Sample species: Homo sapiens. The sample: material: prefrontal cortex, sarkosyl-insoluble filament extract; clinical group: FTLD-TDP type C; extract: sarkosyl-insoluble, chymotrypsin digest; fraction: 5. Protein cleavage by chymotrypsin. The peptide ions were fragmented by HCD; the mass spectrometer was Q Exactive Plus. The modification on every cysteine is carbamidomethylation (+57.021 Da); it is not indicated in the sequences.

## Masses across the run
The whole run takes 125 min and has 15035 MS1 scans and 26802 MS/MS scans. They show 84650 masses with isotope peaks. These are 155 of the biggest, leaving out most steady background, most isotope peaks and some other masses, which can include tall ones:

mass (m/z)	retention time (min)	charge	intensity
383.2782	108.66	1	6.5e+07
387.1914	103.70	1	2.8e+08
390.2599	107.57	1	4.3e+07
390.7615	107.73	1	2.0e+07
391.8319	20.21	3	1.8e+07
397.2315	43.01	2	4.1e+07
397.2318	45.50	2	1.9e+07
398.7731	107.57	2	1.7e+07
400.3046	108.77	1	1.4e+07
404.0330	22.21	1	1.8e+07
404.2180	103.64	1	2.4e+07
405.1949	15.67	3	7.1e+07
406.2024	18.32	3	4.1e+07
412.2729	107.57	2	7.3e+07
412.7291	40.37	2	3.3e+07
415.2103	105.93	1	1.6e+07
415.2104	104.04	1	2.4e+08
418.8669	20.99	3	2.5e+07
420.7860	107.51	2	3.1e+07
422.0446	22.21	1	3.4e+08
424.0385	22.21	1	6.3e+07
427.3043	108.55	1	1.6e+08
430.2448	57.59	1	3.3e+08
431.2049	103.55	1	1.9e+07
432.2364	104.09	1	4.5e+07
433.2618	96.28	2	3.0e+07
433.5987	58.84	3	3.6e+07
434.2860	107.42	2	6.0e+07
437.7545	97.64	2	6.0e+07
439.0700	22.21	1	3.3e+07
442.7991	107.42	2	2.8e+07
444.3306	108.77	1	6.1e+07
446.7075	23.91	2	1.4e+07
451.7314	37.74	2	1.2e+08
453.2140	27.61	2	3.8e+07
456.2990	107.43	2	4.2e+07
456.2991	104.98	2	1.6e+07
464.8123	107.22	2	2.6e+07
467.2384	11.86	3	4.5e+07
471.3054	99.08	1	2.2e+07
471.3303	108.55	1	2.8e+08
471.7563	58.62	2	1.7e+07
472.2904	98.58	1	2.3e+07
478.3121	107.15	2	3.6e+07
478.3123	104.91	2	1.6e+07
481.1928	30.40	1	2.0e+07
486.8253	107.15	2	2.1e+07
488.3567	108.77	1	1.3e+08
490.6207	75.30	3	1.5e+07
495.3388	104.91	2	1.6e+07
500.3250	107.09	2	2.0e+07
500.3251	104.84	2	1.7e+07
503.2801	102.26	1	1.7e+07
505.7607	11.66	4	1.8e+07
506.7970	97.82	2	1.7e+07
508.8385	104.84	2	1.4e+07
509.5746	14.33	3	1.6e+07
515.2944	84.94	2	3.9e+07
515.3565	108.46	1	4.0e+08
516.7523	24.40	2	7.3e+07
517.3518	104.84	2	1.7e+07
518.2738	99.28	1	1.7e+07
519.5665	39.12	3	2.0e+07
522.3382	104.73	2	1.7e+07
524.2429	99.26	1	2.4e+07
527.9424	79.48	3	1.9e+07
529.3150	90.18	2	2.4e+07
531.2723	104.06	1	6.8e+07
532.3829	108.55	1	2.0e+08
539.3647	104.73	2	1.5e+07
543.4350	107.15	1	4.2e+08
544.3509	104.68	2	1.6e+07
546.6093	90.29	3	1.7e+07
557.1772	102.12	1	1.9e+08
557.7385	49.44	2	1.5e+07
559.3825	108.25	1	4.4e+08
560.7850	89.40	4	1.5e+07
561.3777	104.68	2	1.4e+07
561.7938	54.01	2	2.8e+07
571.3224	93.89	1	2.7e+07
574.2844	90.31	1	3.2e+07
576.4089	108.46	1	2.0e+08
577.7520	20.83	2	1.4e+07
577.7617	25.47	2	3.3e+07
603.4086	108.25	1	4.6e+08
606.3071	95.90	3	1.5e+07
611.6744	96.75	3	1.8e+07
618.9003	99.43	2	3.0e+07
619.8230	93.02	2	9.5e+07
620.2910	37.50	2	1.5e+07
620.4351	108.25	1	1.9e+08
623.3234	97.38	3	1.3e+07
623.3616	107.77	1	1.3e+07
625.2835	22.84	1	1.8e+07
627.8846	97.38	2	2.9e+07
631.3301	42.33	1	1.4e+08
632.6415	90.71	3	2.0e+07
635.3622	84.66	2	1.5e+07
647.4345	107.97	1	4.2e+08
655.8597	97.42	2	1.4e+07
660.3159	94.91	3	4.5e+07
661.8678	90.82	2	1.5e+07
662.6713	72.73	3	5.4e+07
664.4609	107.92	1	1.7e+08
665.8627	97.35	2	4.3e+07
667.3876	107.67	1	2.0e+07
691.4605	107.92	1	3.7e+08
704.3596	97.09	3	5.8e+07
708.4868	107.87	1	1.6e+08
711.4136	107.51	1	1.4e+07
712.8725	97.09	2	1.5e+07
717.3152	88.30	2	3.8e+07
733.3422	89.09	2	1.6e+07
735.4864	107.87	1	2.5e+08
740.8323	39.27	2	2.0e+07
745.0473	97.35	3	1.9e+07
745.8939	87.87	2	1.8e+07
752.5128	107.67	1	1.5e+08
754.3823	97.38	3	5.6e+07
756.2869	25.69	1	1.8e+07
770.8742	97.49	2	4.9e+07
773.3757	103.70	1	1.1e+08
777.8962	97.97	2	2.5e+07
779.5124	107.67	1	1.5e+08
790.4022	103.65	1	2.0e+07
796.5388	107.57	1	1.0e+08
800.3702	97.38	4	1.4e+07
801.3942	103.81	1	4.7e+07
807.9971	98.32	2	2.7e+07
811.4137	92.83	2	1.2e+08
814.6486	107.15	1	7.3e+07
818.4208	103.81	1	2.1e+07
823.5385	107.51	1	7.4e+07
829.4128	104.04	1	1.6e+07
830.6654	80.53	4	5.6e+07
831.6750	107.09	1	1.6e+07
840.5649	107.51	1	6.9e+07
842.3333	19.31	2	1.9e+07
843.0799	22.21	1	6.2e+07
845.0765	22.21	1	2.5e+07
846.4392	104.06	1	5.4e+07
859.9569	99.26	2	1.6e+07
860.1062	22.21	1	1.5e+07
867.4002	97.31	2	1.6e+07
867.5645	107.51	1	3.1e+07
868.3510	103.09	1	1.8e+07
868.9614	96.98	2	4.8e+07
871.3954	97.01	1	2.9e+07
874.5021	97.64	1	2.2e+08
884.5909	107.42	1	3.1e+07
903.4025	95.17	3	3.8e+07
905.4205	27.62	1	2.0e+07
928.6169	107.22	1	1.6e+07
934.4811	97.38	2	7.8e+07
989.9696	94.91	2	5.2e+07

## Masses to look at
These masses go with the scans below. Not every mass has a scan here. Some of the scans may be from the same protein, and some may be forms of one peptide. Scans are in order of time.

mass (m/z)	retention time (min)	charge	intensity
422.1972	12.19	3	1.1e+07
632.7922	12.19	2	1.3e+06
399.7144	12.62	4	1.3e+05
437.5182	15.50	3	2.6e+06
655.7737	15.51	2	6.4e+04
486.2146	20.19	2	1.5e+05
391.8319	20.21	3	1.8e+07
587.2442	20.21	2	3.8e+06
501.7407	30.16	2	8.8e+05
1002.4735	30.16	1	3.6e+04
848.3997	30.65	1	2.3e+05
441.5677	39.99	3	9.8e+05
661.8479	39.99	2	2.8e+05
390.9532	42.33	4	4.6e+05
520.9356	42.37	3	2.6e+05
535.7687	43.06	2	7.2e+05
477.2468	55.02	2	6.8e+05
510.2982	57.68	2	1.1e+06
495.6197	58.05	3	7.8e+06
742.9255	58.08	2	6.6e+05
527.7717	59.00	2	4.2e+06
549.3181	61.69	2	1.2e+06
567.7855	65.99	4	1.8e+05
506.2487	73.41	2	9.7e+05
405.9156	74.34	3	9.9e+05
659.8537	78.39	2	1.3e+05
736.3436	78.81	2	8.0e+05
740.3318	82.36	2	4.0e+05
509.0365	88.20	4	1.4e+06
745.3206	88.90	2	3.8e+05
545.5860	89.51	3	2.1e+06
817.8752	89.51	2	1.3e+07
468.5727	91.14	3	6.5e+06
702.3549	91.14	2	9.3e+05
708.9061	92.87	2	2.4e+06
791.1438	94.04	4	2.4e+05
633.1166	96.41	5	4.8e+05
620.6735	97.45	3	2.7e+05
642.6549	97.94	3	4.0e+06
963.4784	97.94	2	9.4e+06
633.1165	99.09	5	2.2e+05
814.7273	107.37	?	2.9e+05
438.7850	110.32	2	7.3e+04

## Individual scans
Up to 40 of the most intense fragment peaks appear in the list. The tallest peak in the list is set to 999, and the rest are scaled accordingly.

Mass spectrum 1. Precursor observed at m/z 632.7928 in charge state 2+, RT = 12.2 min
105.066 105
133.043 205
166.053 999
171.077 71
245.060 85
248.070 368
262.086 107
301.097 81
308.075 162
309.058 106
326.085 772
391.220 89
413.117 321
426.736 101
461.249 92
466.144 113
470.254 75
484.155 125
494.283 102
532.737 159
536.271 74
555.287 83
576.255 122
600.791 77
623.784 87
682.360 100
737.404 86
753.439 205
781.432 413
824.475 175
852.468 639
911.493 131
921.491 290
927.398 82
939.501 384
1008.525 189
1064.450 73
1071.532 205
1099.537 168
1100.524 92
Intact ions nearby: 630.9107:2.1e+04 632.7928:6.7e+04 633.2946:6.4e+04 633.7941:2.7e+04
Likeliest peptide: ISHRSTVASCM[Oxidation]
Match probability: 99%
Protein: Calcium/calmodulin-dependent protein kinase type II subunit alpha (CAMK2A, Q9UQM7)
Peak assignments:
133.043: Imm-C(cam)
166.053: y1
248.070: int SC
262.086: y2-CH4SO
308.075: y2-H2O
326.085: y2
391.220: b7²⁺
413.117: y3
426.736: b8²⁺
461.249: b9-H2O²⁺
466.144: y4-H2O
470.254: b9²⁺
484.155: y4
494.283: b4
532.737: y9²⁺
576.255: y10²⁺
600.791: parent-CH4SO²⁺
623.784: parent-H2O²⁺
682.360: b6
753.439: a7
781.432: b7
824.475: a8
852.468: b8
921.491: b9-H2O
927.398: y8
939.501: b9
1064.450: y9
1071.532: a10
1099.537: b10

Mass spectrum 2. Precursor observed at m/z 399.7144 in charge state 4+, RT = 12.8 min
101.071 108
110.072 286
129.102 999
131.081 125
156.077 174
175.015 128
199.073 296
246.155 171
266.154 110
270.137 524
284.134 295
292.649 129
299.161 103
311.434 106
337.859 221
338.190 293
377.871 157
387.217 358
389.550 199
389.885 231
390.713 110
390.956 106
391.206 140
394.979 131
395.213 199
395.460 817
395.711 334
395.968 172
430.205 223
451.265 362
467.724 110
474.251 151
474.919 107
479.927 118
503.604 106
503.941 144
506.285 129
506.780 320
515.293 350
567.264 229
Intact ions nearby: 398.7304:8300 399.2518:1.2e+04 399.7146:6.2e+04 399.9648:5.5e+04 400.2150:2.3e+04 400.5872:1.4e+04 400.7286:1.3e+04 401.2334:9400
Likeliest peptide: SARDHQKLEREAR
Match probability: 99%
Protein: Calcium/calmodulin-dependent protein kinase type II subunit alpha (CAMK2A, Q9UQM7) (or a close relative)
Peak assignments:
101.071: Imm-Q
110.072: Imm-H
131.081: a2
246.155: y2
266.154: y4²⁺
284.134: b5²⁺
387.217: y6²⁺
389.550: y9³⁺
389.885: y9³⁺ M+1
395.213: parent-H2O⁴⁺
395.460: parent-NH3⁴⁺
395.711: parent-NH3⁴⁺ M+1
430.205: b4
451.265: y7²⁺
479.927: y11³⁺
503.604: y12³⁺
503.941: y12³⁺ M+1
506.285: y8-H2O²⁺
506.780: y8-NH3²⁺
515.293: y8²⁺
567.264: b5

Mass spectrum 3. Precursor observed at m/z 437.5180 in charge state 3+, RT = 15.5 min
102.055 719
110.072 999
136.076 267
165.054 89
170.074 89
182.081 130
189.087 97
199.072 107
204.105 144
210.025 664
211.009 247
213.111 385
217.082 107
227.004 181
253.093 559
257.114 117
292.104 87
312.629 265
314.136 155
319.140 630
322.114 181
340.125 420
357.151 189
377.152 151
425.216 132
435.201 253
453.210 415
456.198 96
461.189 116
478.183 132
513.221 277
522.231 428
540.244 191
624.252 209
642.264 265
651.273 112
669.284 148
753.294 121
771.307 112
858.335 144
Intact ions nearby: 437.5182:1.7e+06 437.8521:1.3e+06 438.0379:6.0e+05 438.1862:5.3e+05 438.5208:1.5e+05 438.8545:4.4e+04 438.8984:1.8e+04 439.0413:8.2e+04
Likeliest peptide: HDSISEEGHHY
Match probability: 99%
Protein: Calcium/calmodulin-dependent protein kinase type II subunit alpha (CAMK2A, Q9UQM7)
Peak assignments:
102.055: Imm-E
110.072: Imm-H
136.076: Imm-Y
182.081: y1
189.087: int SE-CO
199.072: int SE-H2O
217.082: int SE
253.093: b2
257.114: y4²⁺
312.629: y5-H2O²⁺
319.140: y2
322.114: b3-H2O
340.125: b3
377.152: y6-H2O²⁺
425.216: a4
435.201: b4-H2O
453.210: b4
456.198: y3
461.189: int EGHH
513.221: y4
522.231: b5-H2O
540.244: b5
624.252: y5-H2O
642.264: y5
651.273: b6-H2O
669.284: b6
753.294: y6-H2O
771.307: y6
858.335: y7

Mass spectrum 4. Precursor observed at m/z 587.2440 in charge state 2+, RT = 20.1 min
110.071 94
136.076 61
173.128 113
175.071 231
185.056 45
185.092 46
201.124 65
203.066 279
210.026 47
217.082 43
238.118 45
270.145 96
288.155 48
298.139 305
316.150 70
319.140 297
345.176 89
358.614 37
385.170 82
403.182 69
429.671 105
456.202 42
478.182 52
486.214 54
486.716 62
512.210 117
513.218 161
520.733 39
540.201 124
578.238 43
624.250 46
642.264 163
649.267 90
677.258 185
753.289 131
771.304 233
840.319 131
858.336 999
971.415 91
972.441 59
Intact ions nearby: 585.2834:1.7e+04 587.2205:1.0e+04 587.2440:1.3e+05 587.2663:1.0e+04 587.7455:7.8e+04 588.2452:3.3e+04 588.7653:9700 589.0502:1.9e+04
Relative to scan 3, the neutral mass is about 137.06 Da lighter. The peaks in common include scan 3's y2, y3, y4, y5, y6 and y7. Shifted by that mass: scan 3's b3 to 203.066 (b2 here), b4 to 316.150 (b3 here), b5 to 403.182 (b4 here).
Likeliest peptide: DSISEEGHHY
Match probability: 99%
Protein: Calcium/calmodulin-dependent protein kinase type II subunit alpha (CAMK2A, Q9UQM7)
Peak assignments:
110.071: Imm-H
136.076: Imm-Y
173.128: int SI-CO
175.071: a2
185.056: b2-H2O
201.124: int SI
203.066: b2
217.082: int SE
288.155: a3
298.139: b3-H2O
316.150: b3
319.140: y2
385.170: b4-H2O
403.182: b4
429.671: y7²⁺
456.202: y3
486.214: y8²⁺
486.716: y8²⁺ M+1
513.218: y4
578.238: parent-H2O²⁺
624.250: y5-H2O
642.264: y5
753.289: y6-H2O
771.304: y6
840.319: y7-H2O
858.336: y7
971.415: y8

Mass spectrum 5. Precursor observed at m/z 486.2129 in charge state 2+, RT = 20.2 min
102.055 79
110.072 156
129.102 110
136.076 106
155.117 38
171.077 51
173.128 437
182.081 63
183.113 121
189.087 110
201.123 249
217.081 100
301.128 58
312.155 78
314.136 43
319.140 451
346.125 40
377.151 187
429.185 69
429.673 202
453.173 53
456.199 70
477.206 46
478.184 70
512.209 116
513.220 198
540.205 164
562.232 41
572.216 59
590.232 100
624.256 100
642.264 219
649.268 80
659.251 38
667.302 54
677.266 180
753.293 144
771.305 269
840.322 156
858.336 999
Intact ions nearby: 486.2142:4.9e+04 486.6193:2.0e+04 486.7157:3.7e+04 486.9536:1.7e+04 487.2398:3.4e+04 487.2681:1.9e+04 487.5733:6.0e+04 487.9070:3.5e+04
Relative to scan 4, the neutral mass is about 202.06 Da lighter. The two peak together, so the shorter may have broken off the longer in the ion source. The peaks in common include scan 4's y2, y3, y4, y5, y6, y7 and y7²⁺. Moved by the same mass: that scan's b4 to 201.123 (b2 here).
Likeliest peptide: ISEEGHHY
Match probability: 99%
Protein: Calcium/calmodulin-dependent protein kinase type II subunit alpha (CAMK2A, Q9UQM7)
Peak assignments:
102.055: Imm-E
110.072: Imm-H
136.076: Imm-Y
173.128: a2
182.081: y1
183.113: b2-H2O
189.087: int SE-CO
201.123: b2
217.081: int SE
301.128: y2-H2O
312.155: b3-H2O
319.140: y2
346.125: int SEE
377.151: y6-H2O²⁺
429.673: y7²⁺
453.173: int EEGH
456.199: y3
477.206: parent-H2O²⁺
513.220: y4
624.256: y5-H2O
642.264: y5
753.293: y6-H2O
771.305: y6
840.322: y7-H2O
858.336: y7

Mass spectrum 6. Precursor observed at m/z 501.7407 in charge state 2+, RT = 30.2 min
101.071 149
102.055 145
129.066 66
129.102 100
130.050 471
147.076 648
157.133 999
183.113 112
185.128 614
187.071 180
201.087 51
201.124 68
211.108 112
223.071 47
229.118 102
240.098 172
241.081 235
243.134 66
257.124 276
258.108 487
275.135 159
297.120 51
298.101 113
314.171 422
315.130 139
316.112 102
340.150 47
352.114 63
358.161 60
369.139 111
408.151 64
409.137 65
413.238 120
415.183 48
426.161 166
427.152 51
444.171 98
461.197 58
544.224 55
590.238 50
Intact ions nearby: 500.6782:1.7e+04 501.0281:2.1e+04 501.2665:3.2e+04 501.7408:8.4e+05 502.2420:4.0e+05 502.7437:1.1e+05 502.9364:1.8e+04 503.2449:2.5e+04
Likeliest peptide: AIEVEGEQQ
Match probability: 99%
Protein: Calcium/calmodulin-dependent protein kinase type II subunit alpha (CAMK2A, Q9UQM7)
Peak assignments:
101.071: Imm-Q
102.055: Imm-E
129.066: y1-H2O
130.050: y1-NH3
147.076: y1
157.133: a2
185.128: b2
187.071: int EG
201.124: int EV-CO
211.108: int EV-H2O
229.118: int EV
243.134: int IE
257.124: y2-H2O
258.108: y2-NH3
275.135: y2
297.120: int GEQ-H2O
298.101: int EGE-H2O
314.171: b3
315.130: int GEQ
316.112: int EGE
340.150: int EVE-H2O
358.161: int EVE
413.238: b4
415.183: int EVEG
444.171: y4-NH3
461.197: y4
590.238: y5

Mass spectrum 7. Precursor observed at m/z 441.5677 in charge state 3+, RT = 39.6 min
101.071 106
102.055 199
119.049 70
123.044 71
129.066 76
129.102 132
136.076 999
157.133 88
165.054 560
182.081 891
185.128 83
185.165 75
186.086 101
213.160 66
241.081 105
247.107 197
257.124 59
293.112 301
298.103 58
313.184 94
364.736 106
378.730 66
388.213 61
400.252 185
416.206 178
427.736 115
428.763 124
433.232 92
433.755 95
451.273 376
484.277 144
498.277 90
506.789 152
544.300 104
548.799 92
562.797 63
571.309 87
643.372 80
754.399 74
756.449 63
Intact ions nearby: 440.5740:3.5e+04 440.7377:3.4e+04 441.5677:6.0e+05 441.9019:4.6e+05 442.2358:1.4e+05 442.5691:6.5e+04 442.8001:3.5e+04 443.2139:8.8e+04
Likeliest peptide: RCVKVLAGQEY
Match probability: 99%
Protein: Calcium/calmodulin-dependent protein kinase type II subunit alpha (CAMK2A, Q9UQM7)
Peak assignments:
101.071: Imm-Q
102.055: Imm-E
129.066: int AG
136.076: Imm-Y
157.133: int LA-CO
182.081: y1
185.128: int LA
185.165: int VL-CO
186.086: int GQ
213.160: int VL
257.124: int AGQ
293.112: y2-H2O
313.184: b5-H2O²⁺
378.730: b6²⁺
388.213: a3
416.206: b3
433.755: b8-H2O²⁺
498.277: b9-NH3²⁺
506.789: b9²⁺
544.300: b4
562.797: b10-NH3²⁺
571.309: b10²⁺
643.372: b5
756.449: b6

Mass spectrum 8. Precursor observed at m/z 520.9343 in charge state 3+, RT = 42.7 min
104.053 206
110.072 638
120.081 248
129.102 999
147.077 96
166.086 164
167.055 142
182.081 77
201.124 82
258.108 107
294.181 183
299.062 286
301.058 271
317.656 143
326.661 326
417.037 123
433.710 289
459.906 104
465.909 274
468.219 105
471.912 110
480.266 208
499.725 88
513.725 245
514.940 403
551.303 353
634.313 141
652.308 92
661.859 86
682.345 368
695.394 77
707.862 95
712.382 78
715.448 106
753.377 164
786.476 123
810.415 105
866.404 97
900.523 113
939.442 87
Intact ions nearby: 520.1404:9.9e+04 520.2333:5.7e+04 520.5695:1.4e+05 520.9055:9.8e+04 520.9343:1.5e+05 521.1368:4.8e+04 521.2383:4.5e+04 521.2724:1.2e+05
Likeliest peptide: HRQETVDCLKKF
Match probability: 99%
Protein: Calcium/calmodulin-dependent protein kinase type II subunit alpha (CAMK2A, Q9UQM7) (or a close relative)
Peak assignments:
110.072: Imm-H
120.081: Imm-F
166.086: y1
201.124: int TV
258.108: int QE
294.181: y2
317.656: b5-H2O²⁺
326.661: b5²⁺
433.710: b7²⁺
513.725: b8²⁺
634.313: b10²⁺
695.394: y5
810.415: y6
866.404: b7

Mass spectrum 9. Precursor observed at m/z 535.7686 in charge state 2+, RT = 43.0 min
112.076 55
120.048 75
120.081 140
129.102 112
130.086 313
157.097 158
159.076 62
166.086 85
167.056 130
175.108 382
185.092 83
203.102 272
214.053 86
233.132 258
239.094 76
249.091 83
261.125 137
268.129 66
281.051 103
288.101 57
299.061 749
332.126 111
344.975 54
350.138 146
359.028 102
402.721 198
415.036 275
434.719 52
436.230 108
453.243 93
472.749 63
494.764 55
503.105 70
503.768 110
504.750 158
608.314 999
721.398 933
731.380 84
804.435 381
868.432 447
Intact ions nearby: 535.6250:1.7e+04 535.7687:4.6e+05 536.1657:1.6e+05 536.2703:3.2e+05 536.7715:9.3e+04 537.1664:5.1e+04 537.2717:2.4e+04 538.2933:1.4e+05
Likeliest peptide: TTM[Oxidation]LATRNF
Match probability: 99%
Protein: Calcium/calmodulin-dependent protein kinase type II subunit alpha (CAMK2A, Q9UQM7) (or a close relative)
Peak assignments:
120.081: Imm-F
166.086: y1
175.108: a2
185.092: b2-H2O
203.102: b2
233.132: int M[Oxidation]L-CO
249.091: int TM[Oxidation]
261.125: int M[Oxidation]L
332.126: b3-H2O
350.138: b3
402.721: y7-CH4SO²⁺
434.719: y7²⁺
436.230: y3
503.768: parent-CH4SO²⁺
608.314: y5
721.398: y6
804.435: y7-CH4SO
868.432: y7

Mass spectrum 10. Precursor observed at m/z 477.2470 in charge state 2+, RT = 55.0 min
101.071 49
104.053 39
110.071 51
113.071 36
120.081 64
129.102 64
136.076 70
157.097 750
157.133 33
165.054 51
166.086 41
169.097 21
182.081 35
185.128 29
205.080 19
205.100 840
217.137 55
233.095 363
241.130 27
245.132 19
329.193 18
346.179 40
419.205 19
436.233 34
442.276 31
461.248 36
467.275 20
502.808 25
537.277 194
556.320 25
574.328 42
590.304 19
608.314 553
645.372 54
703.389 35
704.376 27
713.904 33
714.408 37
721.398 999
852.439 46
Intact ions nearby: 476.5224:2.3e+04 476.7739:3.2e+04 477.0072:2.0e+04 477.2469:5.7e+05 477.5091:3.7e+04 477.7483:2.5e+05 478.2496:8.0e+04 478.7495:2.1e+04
Compared with scan 9, the neutral mass is about 117.04 Da lighter. Shared peaks include that scan's y1, y3, y5 and y6. Moved by the same mass: that scan's b3 to 233.095 (b2 here).
Likeliest peptide: TMLATRNF
Match probability: 99%
Protein: Calcium/calmodulin-dependent protein kinase type II subunit alpha (CAMK2A, Q9UQM7) (or a close relative)
Peak assignments:
104.053: Imm-M
120.081: Imm-F
157.133: int LA-CO
166.086: y1
185.128: int LA
205.100: a2
217.137: int ML-CO
233.095: b2
245.132: int ML
329.193: int ATR
346.179: b3
419.205: y3-NH3
436.233: y3
442.276: int LATR
537.277: y4
590.304: y5-H2O
608.314: y5
703.389: y6-H2O
704.376: y6-NH3
721.398: y6
852.439: y7

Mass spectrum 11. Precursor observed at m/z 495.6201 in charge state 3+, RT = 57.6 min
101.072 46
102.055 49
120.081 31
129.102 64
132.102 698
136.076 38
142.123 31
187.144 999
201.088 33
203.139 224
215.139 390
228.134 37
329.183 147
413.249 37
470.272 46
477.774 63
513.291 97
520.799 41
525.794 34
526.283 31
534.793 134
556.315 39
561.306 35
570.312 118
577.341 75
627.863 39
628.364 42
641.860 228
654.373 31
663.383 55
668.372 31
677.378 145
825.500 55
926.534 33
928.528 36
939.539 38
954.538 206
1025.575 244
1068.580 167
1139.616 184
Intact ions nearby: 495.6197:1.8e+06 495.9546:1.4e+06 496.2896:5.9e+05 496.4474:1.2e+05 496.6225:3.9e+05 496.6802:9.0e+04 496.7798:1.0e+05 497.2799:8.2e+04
Likeliest peptide: TINPSKRITAAEAL
Match probability: 90%
Protein: Calcium/calmodulin-dependent protein kinase type II subunit alpha (CAMK2A, Q9UQM7)
Peak assignments:
102.055: Imm-E
132.102: y1
187.144: a2
201.088: int AE
203.139: y2
215.139: b2
228.134: int IN
329.183: b3
577.341: b11²⁺
641.860: b12²⁺
668.372: b13-H2O²⁺
677.378: b13²⁺

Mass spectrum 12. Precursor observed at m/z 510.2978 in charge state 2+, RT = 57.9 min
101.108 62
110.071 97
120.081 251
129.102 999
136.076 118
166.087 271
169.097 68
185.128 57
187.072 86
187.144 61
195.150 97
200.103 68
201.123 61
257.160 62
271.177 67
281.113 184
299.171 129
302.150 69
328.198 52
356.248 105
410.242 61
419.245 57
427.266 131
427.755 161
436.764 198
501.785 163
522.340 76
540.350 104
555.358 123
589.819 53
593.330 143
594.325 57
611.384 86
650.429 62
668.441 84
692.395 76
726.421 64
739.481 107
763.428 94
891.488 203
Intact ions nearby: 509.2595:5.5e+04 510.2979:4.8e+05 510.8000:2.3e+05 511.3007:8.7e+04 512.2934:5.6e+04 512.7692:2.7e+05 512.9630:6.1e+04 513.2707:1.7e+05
Likeliest peptide: KGAAVKLADF
Match probability: 99%
Protein: Calcium/calmodulin-dependent protein kinase type II subunit alpha (CAMK2A, Q9UQM7) (or a close relative)
Peak assignments:
101.108: a1
120.081: Imm-F
166.087: y1
169.097: b2-NH3
185.128: int LA
187.072: int AD
200.103: int GAA
257.160: b3
281.113: y2
299.171: int GAAV
328.198: b4
410.242: b5-NH3
419.245: b9-NH3²⁺
427.266: b5
427.755: b9²⁺
501.785: parent-NH3²⁺
555.358: b6
593.330: y5
650.429: b7-H2O
668.441: b7
692.395: y6
739.481: b8
763.428: y7
891.488: y9

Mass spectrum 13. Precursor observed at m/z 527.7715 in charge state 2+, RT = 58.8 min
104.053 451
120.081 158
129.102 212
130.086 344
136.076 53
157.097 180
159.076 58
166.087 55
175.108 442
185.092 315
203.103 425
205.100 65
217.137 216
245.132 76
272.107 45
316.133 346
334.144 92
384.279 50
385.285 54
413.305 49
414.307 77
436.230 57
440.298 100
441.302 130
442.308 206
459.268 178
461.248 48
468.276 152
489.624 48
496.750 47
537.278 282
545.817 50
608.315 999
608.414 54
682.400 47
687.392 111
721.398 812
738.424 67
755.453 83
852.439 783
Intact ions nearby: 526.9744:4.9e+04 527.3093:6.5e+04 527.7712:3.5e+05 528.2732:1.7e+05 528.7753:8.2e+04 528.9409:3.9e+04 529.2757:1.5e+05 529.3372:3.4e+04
Relative to scan 9, the neutral mass is about 15.99 Da lighter. Shared peaks include scan 9's b2, y1, y3, y5 and y6. Moved by the same mass: that scan's b3 to 334.144, y7 to 852.439.
Likeliest peptide: TTMLATRNF
Match probability: 99%
Protein: Calcium/calmodulin-dependent protein kinase type II subunit alpha (CAMK2A, Q9UQM7) (or a close relative)
Peak assignments:
104.053: Imm-M
120.081: Imm-F
166.087: y1
175.108: a2
185.092: b2-H2O
203.103: b2
217.137: int ML-CO
245.132: int ML
316.133: b3-H2O
334.144: b3
436.230: y3
537.278: y4
608.315: y5
721.398: y6
852.439: y7

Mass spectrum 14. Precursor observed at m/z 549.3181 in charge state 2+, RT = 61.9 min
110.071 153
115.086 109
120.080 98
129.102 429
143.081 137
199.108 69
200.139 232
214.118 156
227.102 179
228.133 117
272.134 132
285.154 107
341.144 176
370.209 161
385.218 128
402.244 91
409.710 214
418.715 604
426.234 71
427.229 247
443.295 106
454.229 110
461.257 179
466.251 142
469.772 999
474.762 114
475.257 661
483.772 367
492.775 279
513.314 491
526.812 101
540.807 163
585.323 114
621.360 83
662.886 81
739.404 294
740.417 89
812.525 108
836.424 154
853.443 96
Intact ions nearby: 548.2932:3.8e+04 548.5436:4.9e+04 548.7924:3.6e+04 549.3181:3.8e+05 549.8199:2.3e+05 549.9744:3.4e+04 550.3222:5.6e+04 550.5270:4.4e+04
Likeliest peptide: RDLKPENLL
Match probability: 45%
Other possibilities: RDLKPENIL [15%]; RDIKPENLL [15%]; RDIKPENIL [15%]
Protein: Calcium/calmodulin-dependent protein kinase type II subunit alpha (CAMK2A, Q9UQM7) (or a close relative)
Peak assignments, assuming the first:
199.108: int PE-CO
200.139: int NL-CO
227.102: int PE
228.133: int NL
272.134: b2
341.144: int PEN
370.209: b6²⁺
385.218: b3
418.715: b7-NH3²⁺
427.229: b7²⁺
454.229: int PENL
474.762: b8-H2O²⁺
475.257: b8-NH3²⁺
483.772: b8²⁺
513.314: b4
540.807: parent-NH3²⁺
585.323: y5
739.404: b6
836.424: b7-NH3
853.443: b7

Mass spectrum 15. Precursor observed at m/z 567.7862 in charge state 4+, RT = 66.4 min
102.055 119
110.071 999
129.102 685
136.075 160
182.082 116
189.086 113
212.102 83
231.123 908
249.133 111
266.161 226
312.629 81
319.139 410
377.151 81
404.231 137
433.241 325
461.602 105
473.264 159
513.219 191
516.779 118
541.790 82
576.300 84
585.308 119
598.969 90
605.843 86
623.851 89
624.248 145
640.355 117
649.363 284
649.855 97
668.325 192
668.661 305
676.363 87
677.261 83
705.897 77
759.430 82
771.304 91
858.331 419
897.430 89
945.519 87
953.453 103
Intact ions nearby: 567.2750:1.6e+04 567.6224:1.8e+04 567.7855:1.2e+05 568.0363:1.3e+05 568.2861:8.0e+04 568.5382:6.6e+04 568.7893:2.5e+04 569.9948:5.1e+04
Against scan 3, the neutral mass is about 957.58 Da heavier. The peaks in common include scan 3's y1, y2, y4, y6 and y7.
Likeliest peptide: KHPNIVRLHDSISEEGHHY
Match probability: 99%
Protein: Calcium/calmodulin-dependent protein kinase type II subunit alpha (CAMK2A, Q9UQM7)
Peak assignments:
102.055: Imm-E
110.071: Imm-H
136.075: Imm-Y
182.082: y1
212.102: int PN
249.133: b2-NH3
266.161: b2
312.629: y5-H2O²⁺
319.139: y2
377.151: y6-H2O²⁺
404.231: b10³⁺
433.241: b11³⁺
513.219: y4
605.843: b10²⁺
624.248: y5-H2O
640.355: b11-H2O²⁺
649.363: b11²⁺
668.325: y17³⁺
668.661: y17³⁺ M+1
705.897: b12²⁺
771.304: y6
858.331: y7
953.453: y16²⁺

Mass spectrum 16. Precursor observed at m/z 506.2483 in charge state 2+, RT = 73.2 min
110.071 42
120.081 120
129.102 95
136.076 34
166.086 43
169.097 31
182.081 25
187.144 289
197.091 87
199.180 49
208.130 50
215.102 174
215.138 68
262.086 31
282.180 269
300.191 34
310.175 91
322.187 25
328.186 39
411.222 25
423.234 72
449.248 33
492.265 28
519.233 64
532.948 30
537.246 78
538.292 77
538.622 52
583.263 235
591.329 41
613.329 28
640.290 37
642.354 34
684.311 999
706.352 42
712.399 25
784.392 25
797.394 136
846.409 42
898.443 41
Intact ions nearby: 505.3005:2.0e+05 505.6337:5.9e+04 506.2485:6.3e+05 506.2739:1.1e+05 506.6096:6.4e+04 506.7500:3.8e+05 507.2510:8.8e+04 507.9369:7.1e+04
Likeliest peptide: [Acetyl]-ATITCTRF
Match probability: 99%
Protein: Calcium/calmodulin-dependent protein kinase type II subunit alpha (CAMK2A, Q9UQM7)
Peak assignments:
120.081: Imm-F
166.086: y1
187.144: int TI-CO
197.091: b2-H2O
215.102: b2
215.138: int TI
262.086: int TC
300.191: a3
310.175: b3-H2O
322.187: y2
328.186: b3
411.222: b4-H2O
423.234: y3
519.233: int TCTR
583.263: y4
684.311: y5
797.394: y6
846.409: b7
898.443: y7

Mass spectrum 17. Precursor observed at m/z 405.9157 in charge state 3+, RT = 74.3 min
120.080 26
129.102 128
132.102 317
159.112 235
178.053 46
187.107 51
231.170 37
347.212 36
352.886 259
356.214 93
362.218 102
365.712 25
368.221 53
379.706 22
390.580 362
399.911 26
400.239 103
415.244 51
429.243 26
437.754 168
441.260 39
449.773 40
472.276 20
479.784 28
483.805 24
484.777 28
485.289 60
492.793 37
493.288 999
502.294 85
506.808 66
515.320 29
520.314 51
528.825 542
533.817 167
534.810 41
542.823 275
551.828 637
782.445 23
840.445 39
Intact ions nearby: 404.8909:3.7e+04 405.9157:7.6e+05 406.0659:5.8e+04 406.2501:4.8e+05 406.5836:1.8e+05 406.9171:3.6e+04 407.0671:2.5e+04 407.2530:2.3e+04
Likeliest peptide: SVVRRCVKVL
Match probability: 99%
Protein: Calcium/calmodulin-dependent protein kinase type II subunit alpha (CAMK2A, Q9UQM7)
Peak assignments:
132.102: y1
159.112: a2
187.107: b2
231.170: y2
379.706: b6²⁺
399.911: parent-H2O³⁺
400.239: parent-NH3³⁺
429.243: b7²⁺
484.777: b8-NH3²⁺
493.288: b8²⁺
506.808: y8-NH3²⁺
515.320: y8²⁺
533.817: b9-H2O²⁺
542.823: b9²⁺
840.445: b7-NH3

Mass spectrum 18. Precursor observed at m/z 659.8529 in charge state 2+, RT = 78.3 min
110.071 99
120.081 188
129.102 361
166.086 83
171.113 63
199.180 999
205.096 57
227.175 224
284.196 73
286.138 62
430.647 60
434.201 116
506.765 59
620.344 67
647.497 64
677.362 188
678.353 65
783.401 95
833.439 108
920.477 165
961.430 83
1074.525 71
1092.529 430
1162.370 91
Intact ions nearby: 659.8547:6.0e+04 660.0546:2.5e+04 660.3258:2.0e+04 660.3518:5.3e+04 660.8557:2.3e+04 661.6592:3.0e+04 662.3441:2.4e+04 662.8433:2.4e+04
Likeliest peptide: LIGDSGVGKSCLL
Match probability: 90%
Protein: Ras-related protein Rab-1A (RAB1A, P62820) (or a close relative)
Peak assignments:
171.113: int IG
199.180: a2
227.175: b2
284.196: b3
286.138: int IGD
620.344: y5
677.362: y6
833.439: y8
920.477: y9
1074.525: b11
1092.529: y11

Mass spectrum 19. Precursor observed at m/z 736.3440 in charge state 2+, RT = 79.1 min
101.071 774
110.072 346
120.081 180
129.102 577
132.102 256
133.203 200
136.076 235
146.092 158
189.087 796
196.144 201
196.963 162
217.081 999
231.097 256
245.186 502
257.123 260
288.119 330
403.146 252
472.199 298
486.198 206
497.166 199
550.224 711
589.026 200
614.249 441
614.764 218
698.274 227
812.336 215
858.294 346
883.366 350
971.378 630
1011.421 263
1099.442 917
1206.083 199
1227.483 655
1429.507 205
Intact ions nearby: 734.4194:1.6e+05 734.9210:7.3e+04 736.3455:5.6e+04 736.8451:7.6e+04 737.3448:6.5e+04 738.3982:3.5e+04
Likeliest peptide: SEADASHCIQQIL
Match probability: 99%
Protein: Calcium/calmodulin-dependent protein kinase type II subunit alpha (CAMK2A, Q9UQM7) (or a close relative)
Peak assignments:
101.071: Imm-Q
110.072: Imm-H
132.102: y1
189.087: a2
217.081: b2
245.186: y2
257.123: int QQ
288.119: b3
403.146: b4
486.198: b9²⁺
550.224: b10²⁺
614.249: b11²⁺
698.274: b7
858.294: b8
971.378: b9
1099.442: b10
1227.483: b11

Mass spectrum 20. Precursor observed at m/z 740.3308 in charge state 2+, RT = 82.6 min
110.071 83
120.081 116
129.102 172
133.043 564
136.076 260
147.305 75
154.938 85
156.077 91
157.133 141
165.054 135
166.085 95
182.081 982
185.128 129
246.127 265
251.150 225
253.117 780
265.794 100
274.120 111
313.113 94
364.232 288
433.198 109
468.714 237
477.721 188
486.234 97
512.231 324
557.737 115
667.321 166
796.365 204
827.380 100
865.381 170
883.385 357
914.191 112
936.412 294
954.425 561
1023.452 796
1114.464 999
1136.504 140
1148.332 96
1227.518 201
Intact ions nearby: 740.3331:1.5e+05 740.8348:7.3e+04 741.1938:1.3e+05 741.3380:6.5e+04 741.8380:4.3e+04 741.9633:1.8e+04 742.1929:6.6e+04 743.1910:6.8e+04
Likeliest peptide: IHLMGDESACIAY
Match probability: 99%
Protein: Calcium/calmodulin-dependent protein kinase type II subunit alpha (CAMK2A, Q9UQM7)
Peak assignments:
110.071: Imm-H
133.043: Imm-C(cam)
136.076: Imm-Y
157.133: int IA-CO
182.081: y1
185.128: int IA
246.127: int CI-CO
251.150: b2
253.117: y2
274.120: int CI
364.232: b3
433.198: b8-H2O²⁺
468.714: b9-H2O²⁺
477.721: b9²⁺
557.737: b10²⁺
667.321: b6
796.365: b7
865.381: b8-H2O
954.425: b9
1114.464: b10

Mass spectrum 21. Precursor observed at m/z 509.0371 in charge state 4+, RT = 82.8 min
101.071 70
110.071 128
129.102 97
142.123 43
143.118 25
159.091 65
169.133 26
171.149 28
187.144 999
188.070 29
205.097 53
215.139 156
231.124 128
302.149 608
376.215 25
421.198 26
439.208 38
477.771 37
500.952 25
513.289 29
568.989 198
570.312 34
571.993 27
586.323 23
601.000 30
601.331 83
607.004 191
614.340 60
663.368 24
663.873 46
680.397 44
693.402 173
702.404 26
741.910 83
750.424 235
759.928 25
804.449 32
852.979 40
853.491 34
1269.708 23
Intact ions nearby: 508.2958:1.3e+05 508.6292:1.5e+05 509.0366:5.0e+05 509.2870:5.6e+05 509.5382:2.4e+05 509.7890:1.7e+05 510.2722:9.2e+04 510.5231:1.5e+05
Likeliest peptide: TINPAKRITASEALKHPW
Match probability: 45%
Other possibilities: TINPSKRITAAEALKHPW [40%]
Protein: Calcium/calmodulin-dependent protein kinase type II subunit delta (CAMK2D, Q13557), if the peptide is right
Peak assignments, assuming the first:
110.071: Imm-H
159.091: Imm-W
187.144: a2
205.097: y1
215.139: b2
302.149: y2
376.215: y6²⁺
421.198: y3-H2O
439.208: y3
568.989: y15³⁺
607.004: y16³⁺
759.928: y13-H2O²⁺
804.449: y14²⁺
852.979: y15²⁺

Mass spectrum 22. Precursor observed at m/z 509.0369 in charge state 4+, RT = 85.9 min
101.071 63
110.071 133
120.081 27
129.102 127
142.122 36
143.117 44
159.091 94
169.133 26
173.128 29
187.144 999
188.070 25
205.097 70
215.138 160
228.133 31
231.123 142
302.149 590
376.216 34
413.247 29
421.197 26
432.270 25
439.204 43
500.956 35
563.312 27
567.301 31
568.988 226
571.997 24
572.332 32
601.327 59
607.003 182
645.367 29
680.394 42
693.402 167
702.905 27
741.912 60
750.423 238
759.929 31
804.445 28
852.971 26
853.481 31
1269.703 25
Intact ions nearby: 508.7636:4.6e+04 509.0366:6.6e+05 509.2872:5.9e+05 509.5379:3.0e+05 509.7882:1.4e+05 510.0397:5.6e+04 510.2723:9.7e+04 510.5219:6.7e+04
Likeliest peptide: TINPAKRITASEALKHPW
Match probability: 45%
Other possibilities: TINPSKRITAAEALKHPW [40%]
Protein: Calcium/calmodulin-dependent protein kinase type II subunit delta (CAMK2D, Q13557), if the peptide is right
Peak assignments, assuming the first:
110.071: Imm-H
159.091: Imm-W
187.144: a2
205.097: y1
215.138: b2
228.133: int IN
302.149: y2
376.216: y6²⁺
421.197: y3-H2O
439.204: y3
567.301: y4
568.988: y15³⁺
607.003: y16³⁺
680.394: y5
759.929: y13-H2O²⁺
804.445: y14²⁺
852.971: y15²⁺

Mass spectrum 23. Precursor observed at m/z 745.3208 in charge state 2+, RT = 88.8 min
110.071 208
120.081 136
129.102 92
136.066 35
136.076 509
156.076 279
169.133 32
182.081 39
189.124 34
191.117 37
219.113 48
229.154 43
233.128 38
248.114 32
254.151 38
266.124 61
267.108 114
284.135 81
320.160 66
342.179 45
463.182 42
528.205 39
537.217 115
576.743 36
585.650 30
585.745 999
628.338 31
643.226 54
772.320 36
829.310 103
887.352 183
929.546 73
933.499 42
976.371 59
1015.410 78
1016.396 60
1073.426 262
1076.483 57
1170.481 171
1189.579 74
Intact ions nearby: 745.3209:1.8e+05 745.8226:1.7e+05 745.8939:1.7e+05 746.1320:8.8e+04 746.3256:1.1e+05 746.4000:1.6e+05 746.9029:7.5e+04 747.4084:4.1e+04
Likeliest peptide: VGYPPFWDEDQH
Match probability: 99%
Protein: Calcium/calmodulin-dependent protein kinase type II subunit alpha (CAMK2A, Q9UQM7) (or a close relative)
Peak assignments:
110.071: Imm-H
120.081: Imm-F
129.102: a2
136.076: Imm-Y
156.076: y1
266.124: y2-H2O
267.108: y2-NH3
284.135: y2
320.160: b3
342.179: int PPF
528.205: y4
537.217: y8²⁺
576.743: y9-H2O²⁺
585.745: y9²⁺
643.226: y5
829.310: y6
976.371: y7
1073.426: y8
1170.481: y9

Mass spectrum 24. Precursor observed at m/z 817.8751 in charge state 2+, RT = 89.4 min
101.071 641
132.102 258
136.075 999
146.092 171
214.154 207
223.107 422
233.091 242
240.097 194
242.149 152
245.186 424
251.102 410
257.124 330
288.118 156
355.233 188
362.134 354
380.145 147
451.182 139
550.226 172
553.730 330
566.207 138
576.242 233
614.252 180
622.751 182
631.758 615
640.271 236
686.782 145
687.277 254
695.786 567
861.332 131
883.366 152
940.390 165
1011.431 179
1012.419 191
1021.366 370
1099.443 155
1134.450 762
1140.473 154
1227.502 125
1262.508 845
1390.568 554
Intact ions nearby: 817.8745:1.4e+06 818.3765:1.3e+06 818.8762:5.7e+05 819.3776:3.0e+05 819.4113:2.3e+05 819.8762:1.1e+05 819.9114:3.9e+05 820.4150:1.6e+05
Against scan 19, the neutral mass is about 163.06 Da heavier. Shared peaks include that scan's y1 and y2. Shifted by that mass: that scan's b2 to 380.145 (b3 here), b3 to 451.182 (b4 here), b4 to 566.207 (b5 here), b7 to 861.332 (b8 here), b8 to 1021.366 (b9 here).
Likeliest peptide: YSEADASHCIQQIL
Match probability: 99%
Protein: Calcium/calmodulin-dependent protein kinase type II subunit alpha (CAMK2A, Q9UQM7) (or a close relative)
Peak assignments:
101.071: Imm-Q
132.102: y1
136.075: Imm-Y
214.154: int IQ-CO
223.107: a2
233.091: b2-H2O
242.149: int IQ
245.186: y2
251.102: b2
257.124: int QQ
288.118: int SEA
355.233: y3-H2O
362.134: b3-H2O
380.145: b3
451.182: b4
566.207: b5
622.751: b11-H2O²⁺
631.758: b11²⁺
686.782: b12-H2O²⁺
687.277: b12-NH3²⁺
695.786: b12²⁺
861.332: b8
1021.366: b9
1134.450: b10
1262.508: b11
1390.568: b12

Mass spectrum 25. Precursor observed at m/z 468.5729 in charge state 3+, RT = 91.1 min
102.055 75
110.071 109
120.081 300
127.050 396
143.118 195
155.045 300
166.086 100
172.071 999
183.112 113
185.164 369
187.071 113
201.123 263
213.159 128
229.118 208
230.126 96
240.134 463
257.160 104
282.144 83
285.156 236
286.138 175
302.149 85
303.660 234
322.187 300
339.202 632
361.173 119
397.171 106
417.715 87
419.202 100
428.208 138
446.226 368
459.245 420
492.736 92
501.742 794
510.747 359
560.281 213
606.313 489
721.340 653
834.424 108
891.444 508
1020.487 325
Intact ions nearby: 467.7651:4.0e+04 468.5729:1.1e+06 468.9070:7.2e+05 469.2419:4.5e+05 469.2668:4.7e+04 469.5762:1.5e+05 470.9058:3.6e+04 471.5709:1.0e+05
Likeliest peptide: GNLVEGLDFHRF
Match probability: 99%
Protein: Calcium/calmodulin-dependent protein kinase type II subunit alpha (CAMK2A, Q9UQM7)
Peak assignments:
102.055: Imm-E
110.071: Imm-H
120.081: Imm-F
155.045: b2-NH3
166.086: y1
172.071: b2
185.164: int LV-CO
187.071: int EG
201.123: int VE-CO
213.159: int LV
229.118: int VE
230.126: y3²⁺
257.160: a3
285.156: b3
286.138: int VEG
303.660: y4²⁺
322.187: y2
361.173: y5²⁺
417.715: y6²⁺
446.226: y7²⁺
459.245: y3
501.742: y8-H2O²⁺
510.747: y8²⁺
560.281: y9²⁺
606.313: y4
721.340: y5
834.424: y6
891.444: y7
1020.487: y8

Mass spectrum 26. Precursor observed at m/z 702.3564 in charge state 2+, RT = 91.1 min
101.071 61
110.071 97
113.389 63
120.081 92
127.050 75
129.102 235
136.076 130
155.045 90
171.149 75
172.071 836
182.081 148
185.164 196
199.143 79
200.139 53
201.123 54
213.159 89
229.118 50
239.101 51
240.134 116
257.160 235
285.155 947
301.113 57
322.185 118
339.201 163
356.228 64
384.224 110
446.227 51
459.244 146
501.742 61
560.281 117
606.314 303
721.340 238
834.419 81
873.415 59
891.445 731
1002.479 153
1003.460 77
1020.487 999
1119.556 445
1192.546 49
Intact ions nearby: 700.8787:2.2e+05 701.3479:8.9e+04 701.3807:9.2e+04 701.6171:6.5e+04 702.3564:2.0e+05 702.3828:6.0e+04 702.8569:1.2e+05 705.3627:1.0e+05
Same neutral mass as scan 25, in a different charge state and at about the same time. Shared peaks include that scan's y3, y4, y5, y6, y7, y7²⁺, y8 and y9²⁺.
Likeliest peptide: GNLVEGLDFHRF
Match probability: 99%
Protein: Calcium/calmodulin-dependent protein kinase type II subunit alpha (CAMK2A, Q9UQM7)
Peak assignments:
110.071: Imm-H
120.081: Imm-F
155.045: b2-NH3
172.071: b2
185.164: int LV-CO
201.123: int VE-CO
213.159: int LV
229.118: int VE
257.160: a3
285.155: b3
322.185: y2
356.228: a4
384.224: b4
446.227: y7²⁺
459.244: y3
501.742: y8-H2O²⁺
560.281: y9²⁺
606.314: y4
721.340: y5
834.419: y6
891.445: y7
1002.479: y8-H2O
1003.460: y8-NH3
1020.487: y8
1119.556: y9

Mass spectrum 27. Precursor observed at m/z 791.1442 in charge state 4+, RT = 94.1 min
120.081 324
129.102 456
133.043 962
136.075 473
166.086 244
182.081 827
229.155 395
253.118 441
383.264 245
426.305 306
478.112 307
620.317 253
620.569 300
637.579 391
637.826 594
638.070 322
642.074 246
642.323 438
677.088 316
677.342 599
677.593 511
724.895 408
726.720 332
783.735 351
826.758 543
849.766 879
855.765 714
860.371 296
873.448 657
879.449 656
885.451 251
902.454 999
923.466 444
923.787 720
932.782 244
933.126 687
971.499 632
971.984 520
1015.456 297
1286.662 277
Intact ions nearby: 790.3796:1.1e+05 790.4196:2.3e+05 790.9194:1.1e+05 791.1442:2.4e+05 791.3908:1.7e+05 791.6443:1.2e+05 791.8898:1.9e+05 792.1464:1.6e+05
Likeliest peptide: SRNSKPVHTTILNPHIHLMGDESACIAY
Match probability: 90%
Protein: Calcium/calmodulin-dependent protein kinase type II subunit alpha (CAMK2A, Q9UQM7)
Peak assignments:
133.043: Imm-C(cam)
136.075: Imm-Y
182.081: y1
253.118: y2
724.895: b13²⁺
783.735: b21³⁺
826.758: b22³⁺
855.765: b23³⁺
879.449: b24³⁺
932.782: b25³⁺

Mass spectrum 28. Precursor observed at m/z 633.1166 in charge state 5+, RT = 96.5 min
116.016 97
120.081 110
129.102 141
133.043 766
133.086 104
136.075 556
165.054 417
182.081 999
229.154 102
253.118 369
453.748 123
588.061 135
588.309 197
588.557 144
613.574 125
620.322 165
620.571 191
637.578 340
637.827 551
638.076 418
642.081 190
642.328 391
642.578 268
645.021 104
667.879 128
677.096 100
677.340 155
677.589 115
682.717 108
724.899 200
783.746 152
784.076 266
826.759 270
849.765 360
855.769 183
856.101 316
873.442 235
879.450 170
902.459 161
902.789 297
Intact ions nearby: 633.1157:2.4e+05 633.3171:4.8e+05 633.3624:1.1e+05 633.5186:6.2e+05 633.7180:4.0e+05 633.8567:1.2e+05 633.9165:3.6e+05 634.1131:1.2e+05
Same neutral mass as scan 27, in a different charge state, but 2 min later. Shared peaks include that scan's b13²⁺, b21³⁺, b22³⁺, b23³⁺, b24³⁺, y1 and y2.
Likeliest peptide: SRNSKPVHTTILNPHIHLMGDESACIAY
Match probability: 90%
Protein: Calcium/calmodulin-dependent protein kinase type II subunit alpha (CAMK2A, Q9UQM7)
Peak assignments:
133.043: Imm-C(cam)
136.075: Imm-Y
182.081: y1
253.118: y2
453.748: b8²⁺
645.021: b17³⁺
667.879: b12²⁺
682.717: b18³⁺
724.899: b13²⁺
783.746: b21³⁺
784.076: b21³⁺ M+1
826.759: b22³⁺
855.769: b23³⁺
856.101: b23³⁺ M+1
879.450: b24³⁺

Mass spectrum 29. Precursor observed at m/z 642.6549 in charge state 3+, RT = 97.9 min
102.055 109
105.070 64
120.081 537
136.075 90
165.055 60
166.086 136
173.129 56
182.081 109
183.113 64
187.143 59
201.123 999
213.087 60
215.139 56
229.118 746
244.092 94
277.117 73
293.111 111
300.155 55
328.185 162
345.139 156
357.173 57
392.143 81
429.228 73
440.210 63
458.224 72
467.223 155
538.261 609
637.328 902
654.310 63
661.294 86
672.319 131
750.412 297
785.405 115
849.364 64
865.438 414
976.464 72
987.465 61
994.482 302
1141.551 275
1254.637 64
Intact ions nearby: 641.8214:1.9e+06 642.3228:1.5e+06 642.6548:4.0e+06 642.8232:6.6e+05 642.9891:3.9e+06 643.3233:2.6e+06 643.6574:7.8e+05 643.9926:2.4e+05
Likeliest peptide: DLVTGGELFEDIVAREY
Match probability: 99%
Protein: Calcium/calmodulin-dependent protein kinase type II subunit alpha (CAMK2A, Q9UQM7) (or a close relative)
Peak assignments:
102.055: Imm-E
120.081: Imm-F
136.075: Imm-Y
182.081: y1
201.123: a2
229.118: b2
244.092: int GGE
277.117: int FE
293.111: y2-H2O
300.155: int GEL
328.185: b3
345.139: int TGGE
357.173: int GGEL
392.143: int FED
429.228: b4
467.223: y3
538.261: y4
637.328: y5
654.310: b7-H2O
672.319: b7
750.412: y6
785.405: b8
865.438: y7
976.464: y8-H2O
994.482: y8
1141.551: y9
1254.637: y10

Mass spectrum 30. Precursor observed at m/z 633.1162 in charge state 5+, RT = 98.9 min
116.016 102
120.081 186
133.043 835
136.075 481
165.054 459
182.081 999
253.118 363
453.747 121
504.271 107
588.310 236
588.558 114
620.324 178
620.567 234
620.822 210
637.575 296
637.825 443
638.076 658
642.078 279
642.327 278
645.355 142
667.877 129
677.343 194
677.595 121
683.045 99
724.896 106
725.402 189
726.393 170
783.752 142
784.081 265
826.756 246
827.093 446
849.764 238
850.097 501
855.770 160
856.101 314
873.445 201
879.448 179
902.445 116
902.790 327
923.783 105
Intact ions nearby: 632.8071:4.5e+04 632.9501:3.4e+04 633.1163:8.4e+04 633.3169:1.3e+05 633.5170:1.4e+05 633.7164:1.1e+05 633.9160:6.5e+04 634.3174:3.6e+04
Same precursor as scan 28, but 2 min later. The peaks in common include that scan's b12²⁺, b13²⁺, b21³⁺, b22³⁺, b23³⁺, b24³⁺, y1 and y2.
Likeliest peptide: SRNSKPVHTTILNPHIHLMGDESACIAY
Match probability: 90%
Protein: Calcium/calmodulin-dependent protein kinase type II subunit alpha (CAMK2A, Q9UQM7)
Peak assignments:
133.043: Imm-C(cam)
136.075: Imm-Y
182.081: y1
253.118: y2
453.747: b8²⁺
504.271: b9²⁺
667.877: b12²⁺
724.896: b13²⁺
726.393: b19³⁺
783.752: b21³⁺
784.081: b21³⁺ M+1
826.756: b22³⁺
827.093: b22³⁺ M+1
855.770: b23³⁺
856.101: b23³⁺ M+1
879.448: b24³⁺

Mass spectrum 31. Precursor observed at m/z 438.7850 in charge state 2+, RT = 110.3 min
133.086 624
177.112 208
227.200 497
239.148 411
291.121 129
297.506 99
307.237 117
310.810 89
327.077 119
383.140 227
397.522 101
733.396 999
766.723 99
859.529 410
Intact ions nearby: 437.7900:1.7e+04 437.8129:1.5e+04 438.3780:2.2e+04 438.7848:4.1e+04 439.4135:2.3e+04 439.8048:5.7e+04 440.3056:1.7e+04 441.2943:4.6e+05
Likeliest peptide: not identified

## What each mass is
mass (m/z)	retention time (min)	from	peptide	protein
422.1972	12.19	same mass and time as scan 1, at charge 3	ISHRSTVASCM[Oxidation]	CAMK2A
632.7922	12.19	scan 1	ISHRSTVASCM[Oxidation]	CAMK2A
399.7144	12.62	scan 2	SARDHQKLEREAR	CAMK2A (or a close relative)
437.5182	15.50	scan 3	HDSISEEGHHY	CAMK2A
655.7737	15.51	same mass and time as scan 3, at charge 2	HDSISEEGHHY	CAMK2A
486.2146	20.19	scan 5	ISEEGHHY	CAMK2A
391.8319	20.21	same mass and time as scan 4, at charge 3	DSISEEGHHY	CAMK2A
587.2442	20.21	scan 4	DSISEEGHHY	CAMK2A
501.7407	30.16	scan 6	AIEVEGEQQ	CAMK2A
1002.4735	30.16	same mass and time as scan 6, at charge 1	AIEVEGEQQ	CAMK2A
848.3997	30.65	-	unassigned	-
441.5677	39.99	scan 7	RCVKVLAGQEY	CAMK2A
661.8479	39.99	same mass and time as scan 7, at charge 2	RCVKVLAGQEY	CAMK2A
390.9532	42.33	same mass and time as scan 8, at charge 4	HRQETVDCLKKF	CAMK2A (or a close relative)
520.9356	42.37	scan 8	HRQETVDCLKKF	CAMK2A (or a close relative)
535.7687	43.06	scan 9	TTM[Oxidation]LATRNF	CAMK2A (or a close relative)
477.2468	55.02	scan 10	TMLATRNF	CAMK2A (or a close relative)
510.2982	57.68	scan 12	KGAAVKLADF	CAMK2A (or a close relative)
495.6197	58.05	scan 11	TINPSKRITAAEAL	CAMK2A
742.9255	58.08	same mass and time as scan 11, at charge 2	TINPSKRITAAEAL	CAMK2A
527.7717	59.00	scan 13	TTMLATRNF	CAMK2A (or a close relative)
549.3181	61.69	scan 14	RDLKPENLL (I or L uncertain)	CAMK2A (or a close relative)
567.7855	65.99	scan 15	KHPNIVRLHDSISEEGHHY	CAMK2A
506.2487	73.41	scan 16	[Acetyl]-ATITCTRF	CAMK2A
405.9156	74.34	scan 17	SVVRRCVKVL	CAMK2A
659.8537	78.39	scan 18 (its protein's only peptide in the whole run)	LIGDSGVGKSCLL	RAB1A (or a close relative) (rests on one peptide)
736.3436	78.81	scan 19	SEADASHCIQQIL	CAMK2A (or a close relative)
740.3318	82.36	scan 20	IHLMGDESACIAY	CAMK2A
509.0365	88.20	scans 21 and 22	TINPAKRITASEALKHPW (only a guess)	CAMK2D, if the peptide is right
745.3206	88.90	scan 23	VGYPPFWDEDQH	CAMK2A (or a close relative)
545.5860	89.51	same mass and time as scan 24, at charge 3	YSEADASHCIQQIL	CAMK2A (or a close relative)
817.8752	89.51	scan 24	YSEADASHCIQQIL	CAMK2A (or a close relative)
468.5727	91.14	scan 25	GNLVEGLDFHRF	CAMK2A
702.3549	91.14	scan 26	GNLVEGLDFHRF	CAMK2A
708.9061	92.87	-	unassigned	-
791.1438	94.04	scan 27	SRNSKPVHTTILNPHIHLMGDESACIAY	CAMK2A
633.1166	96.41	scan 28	SRNSKPVHTTILNPHIHLMGDESACIAY	CAMK2A
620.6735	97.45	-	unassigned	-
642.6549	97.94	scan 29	DLVTGGELFEDIVAREY	CAMK2A (or a close relative)
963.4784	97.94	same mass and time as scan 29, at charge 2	DLVTGGELFEDIVAREY	CAMK2A (or a close relative)
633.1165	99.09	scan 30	SRNSKPVHTTILNPHIHLMGDESACIAY	CAMK2A
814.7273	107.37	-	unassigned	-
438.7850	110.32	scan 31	unassigned	-

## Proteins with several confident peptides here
- Scans 1, 2, 3, 4, 5, 6, 7, 8, 9, 10, 11, 12, 13, 14, 15, 16, 17, 19, 20, 23, 24, 25, 26, 27, 28, 29 and 30: 23 peptides of Calcium/calmodulin-dependent protein kinase type II subunit alpha (CAMK2A, Q9UQM7). These scans cover residues 2-9, 25-39, 50-62, 68-86, 90-120, 134-142, 148-157, 160-168, 208-219, 253-266, 271-293, 305-313, 386-397 and 404-431 of its 478 residues. 10 of the peptides could also come from a close relative.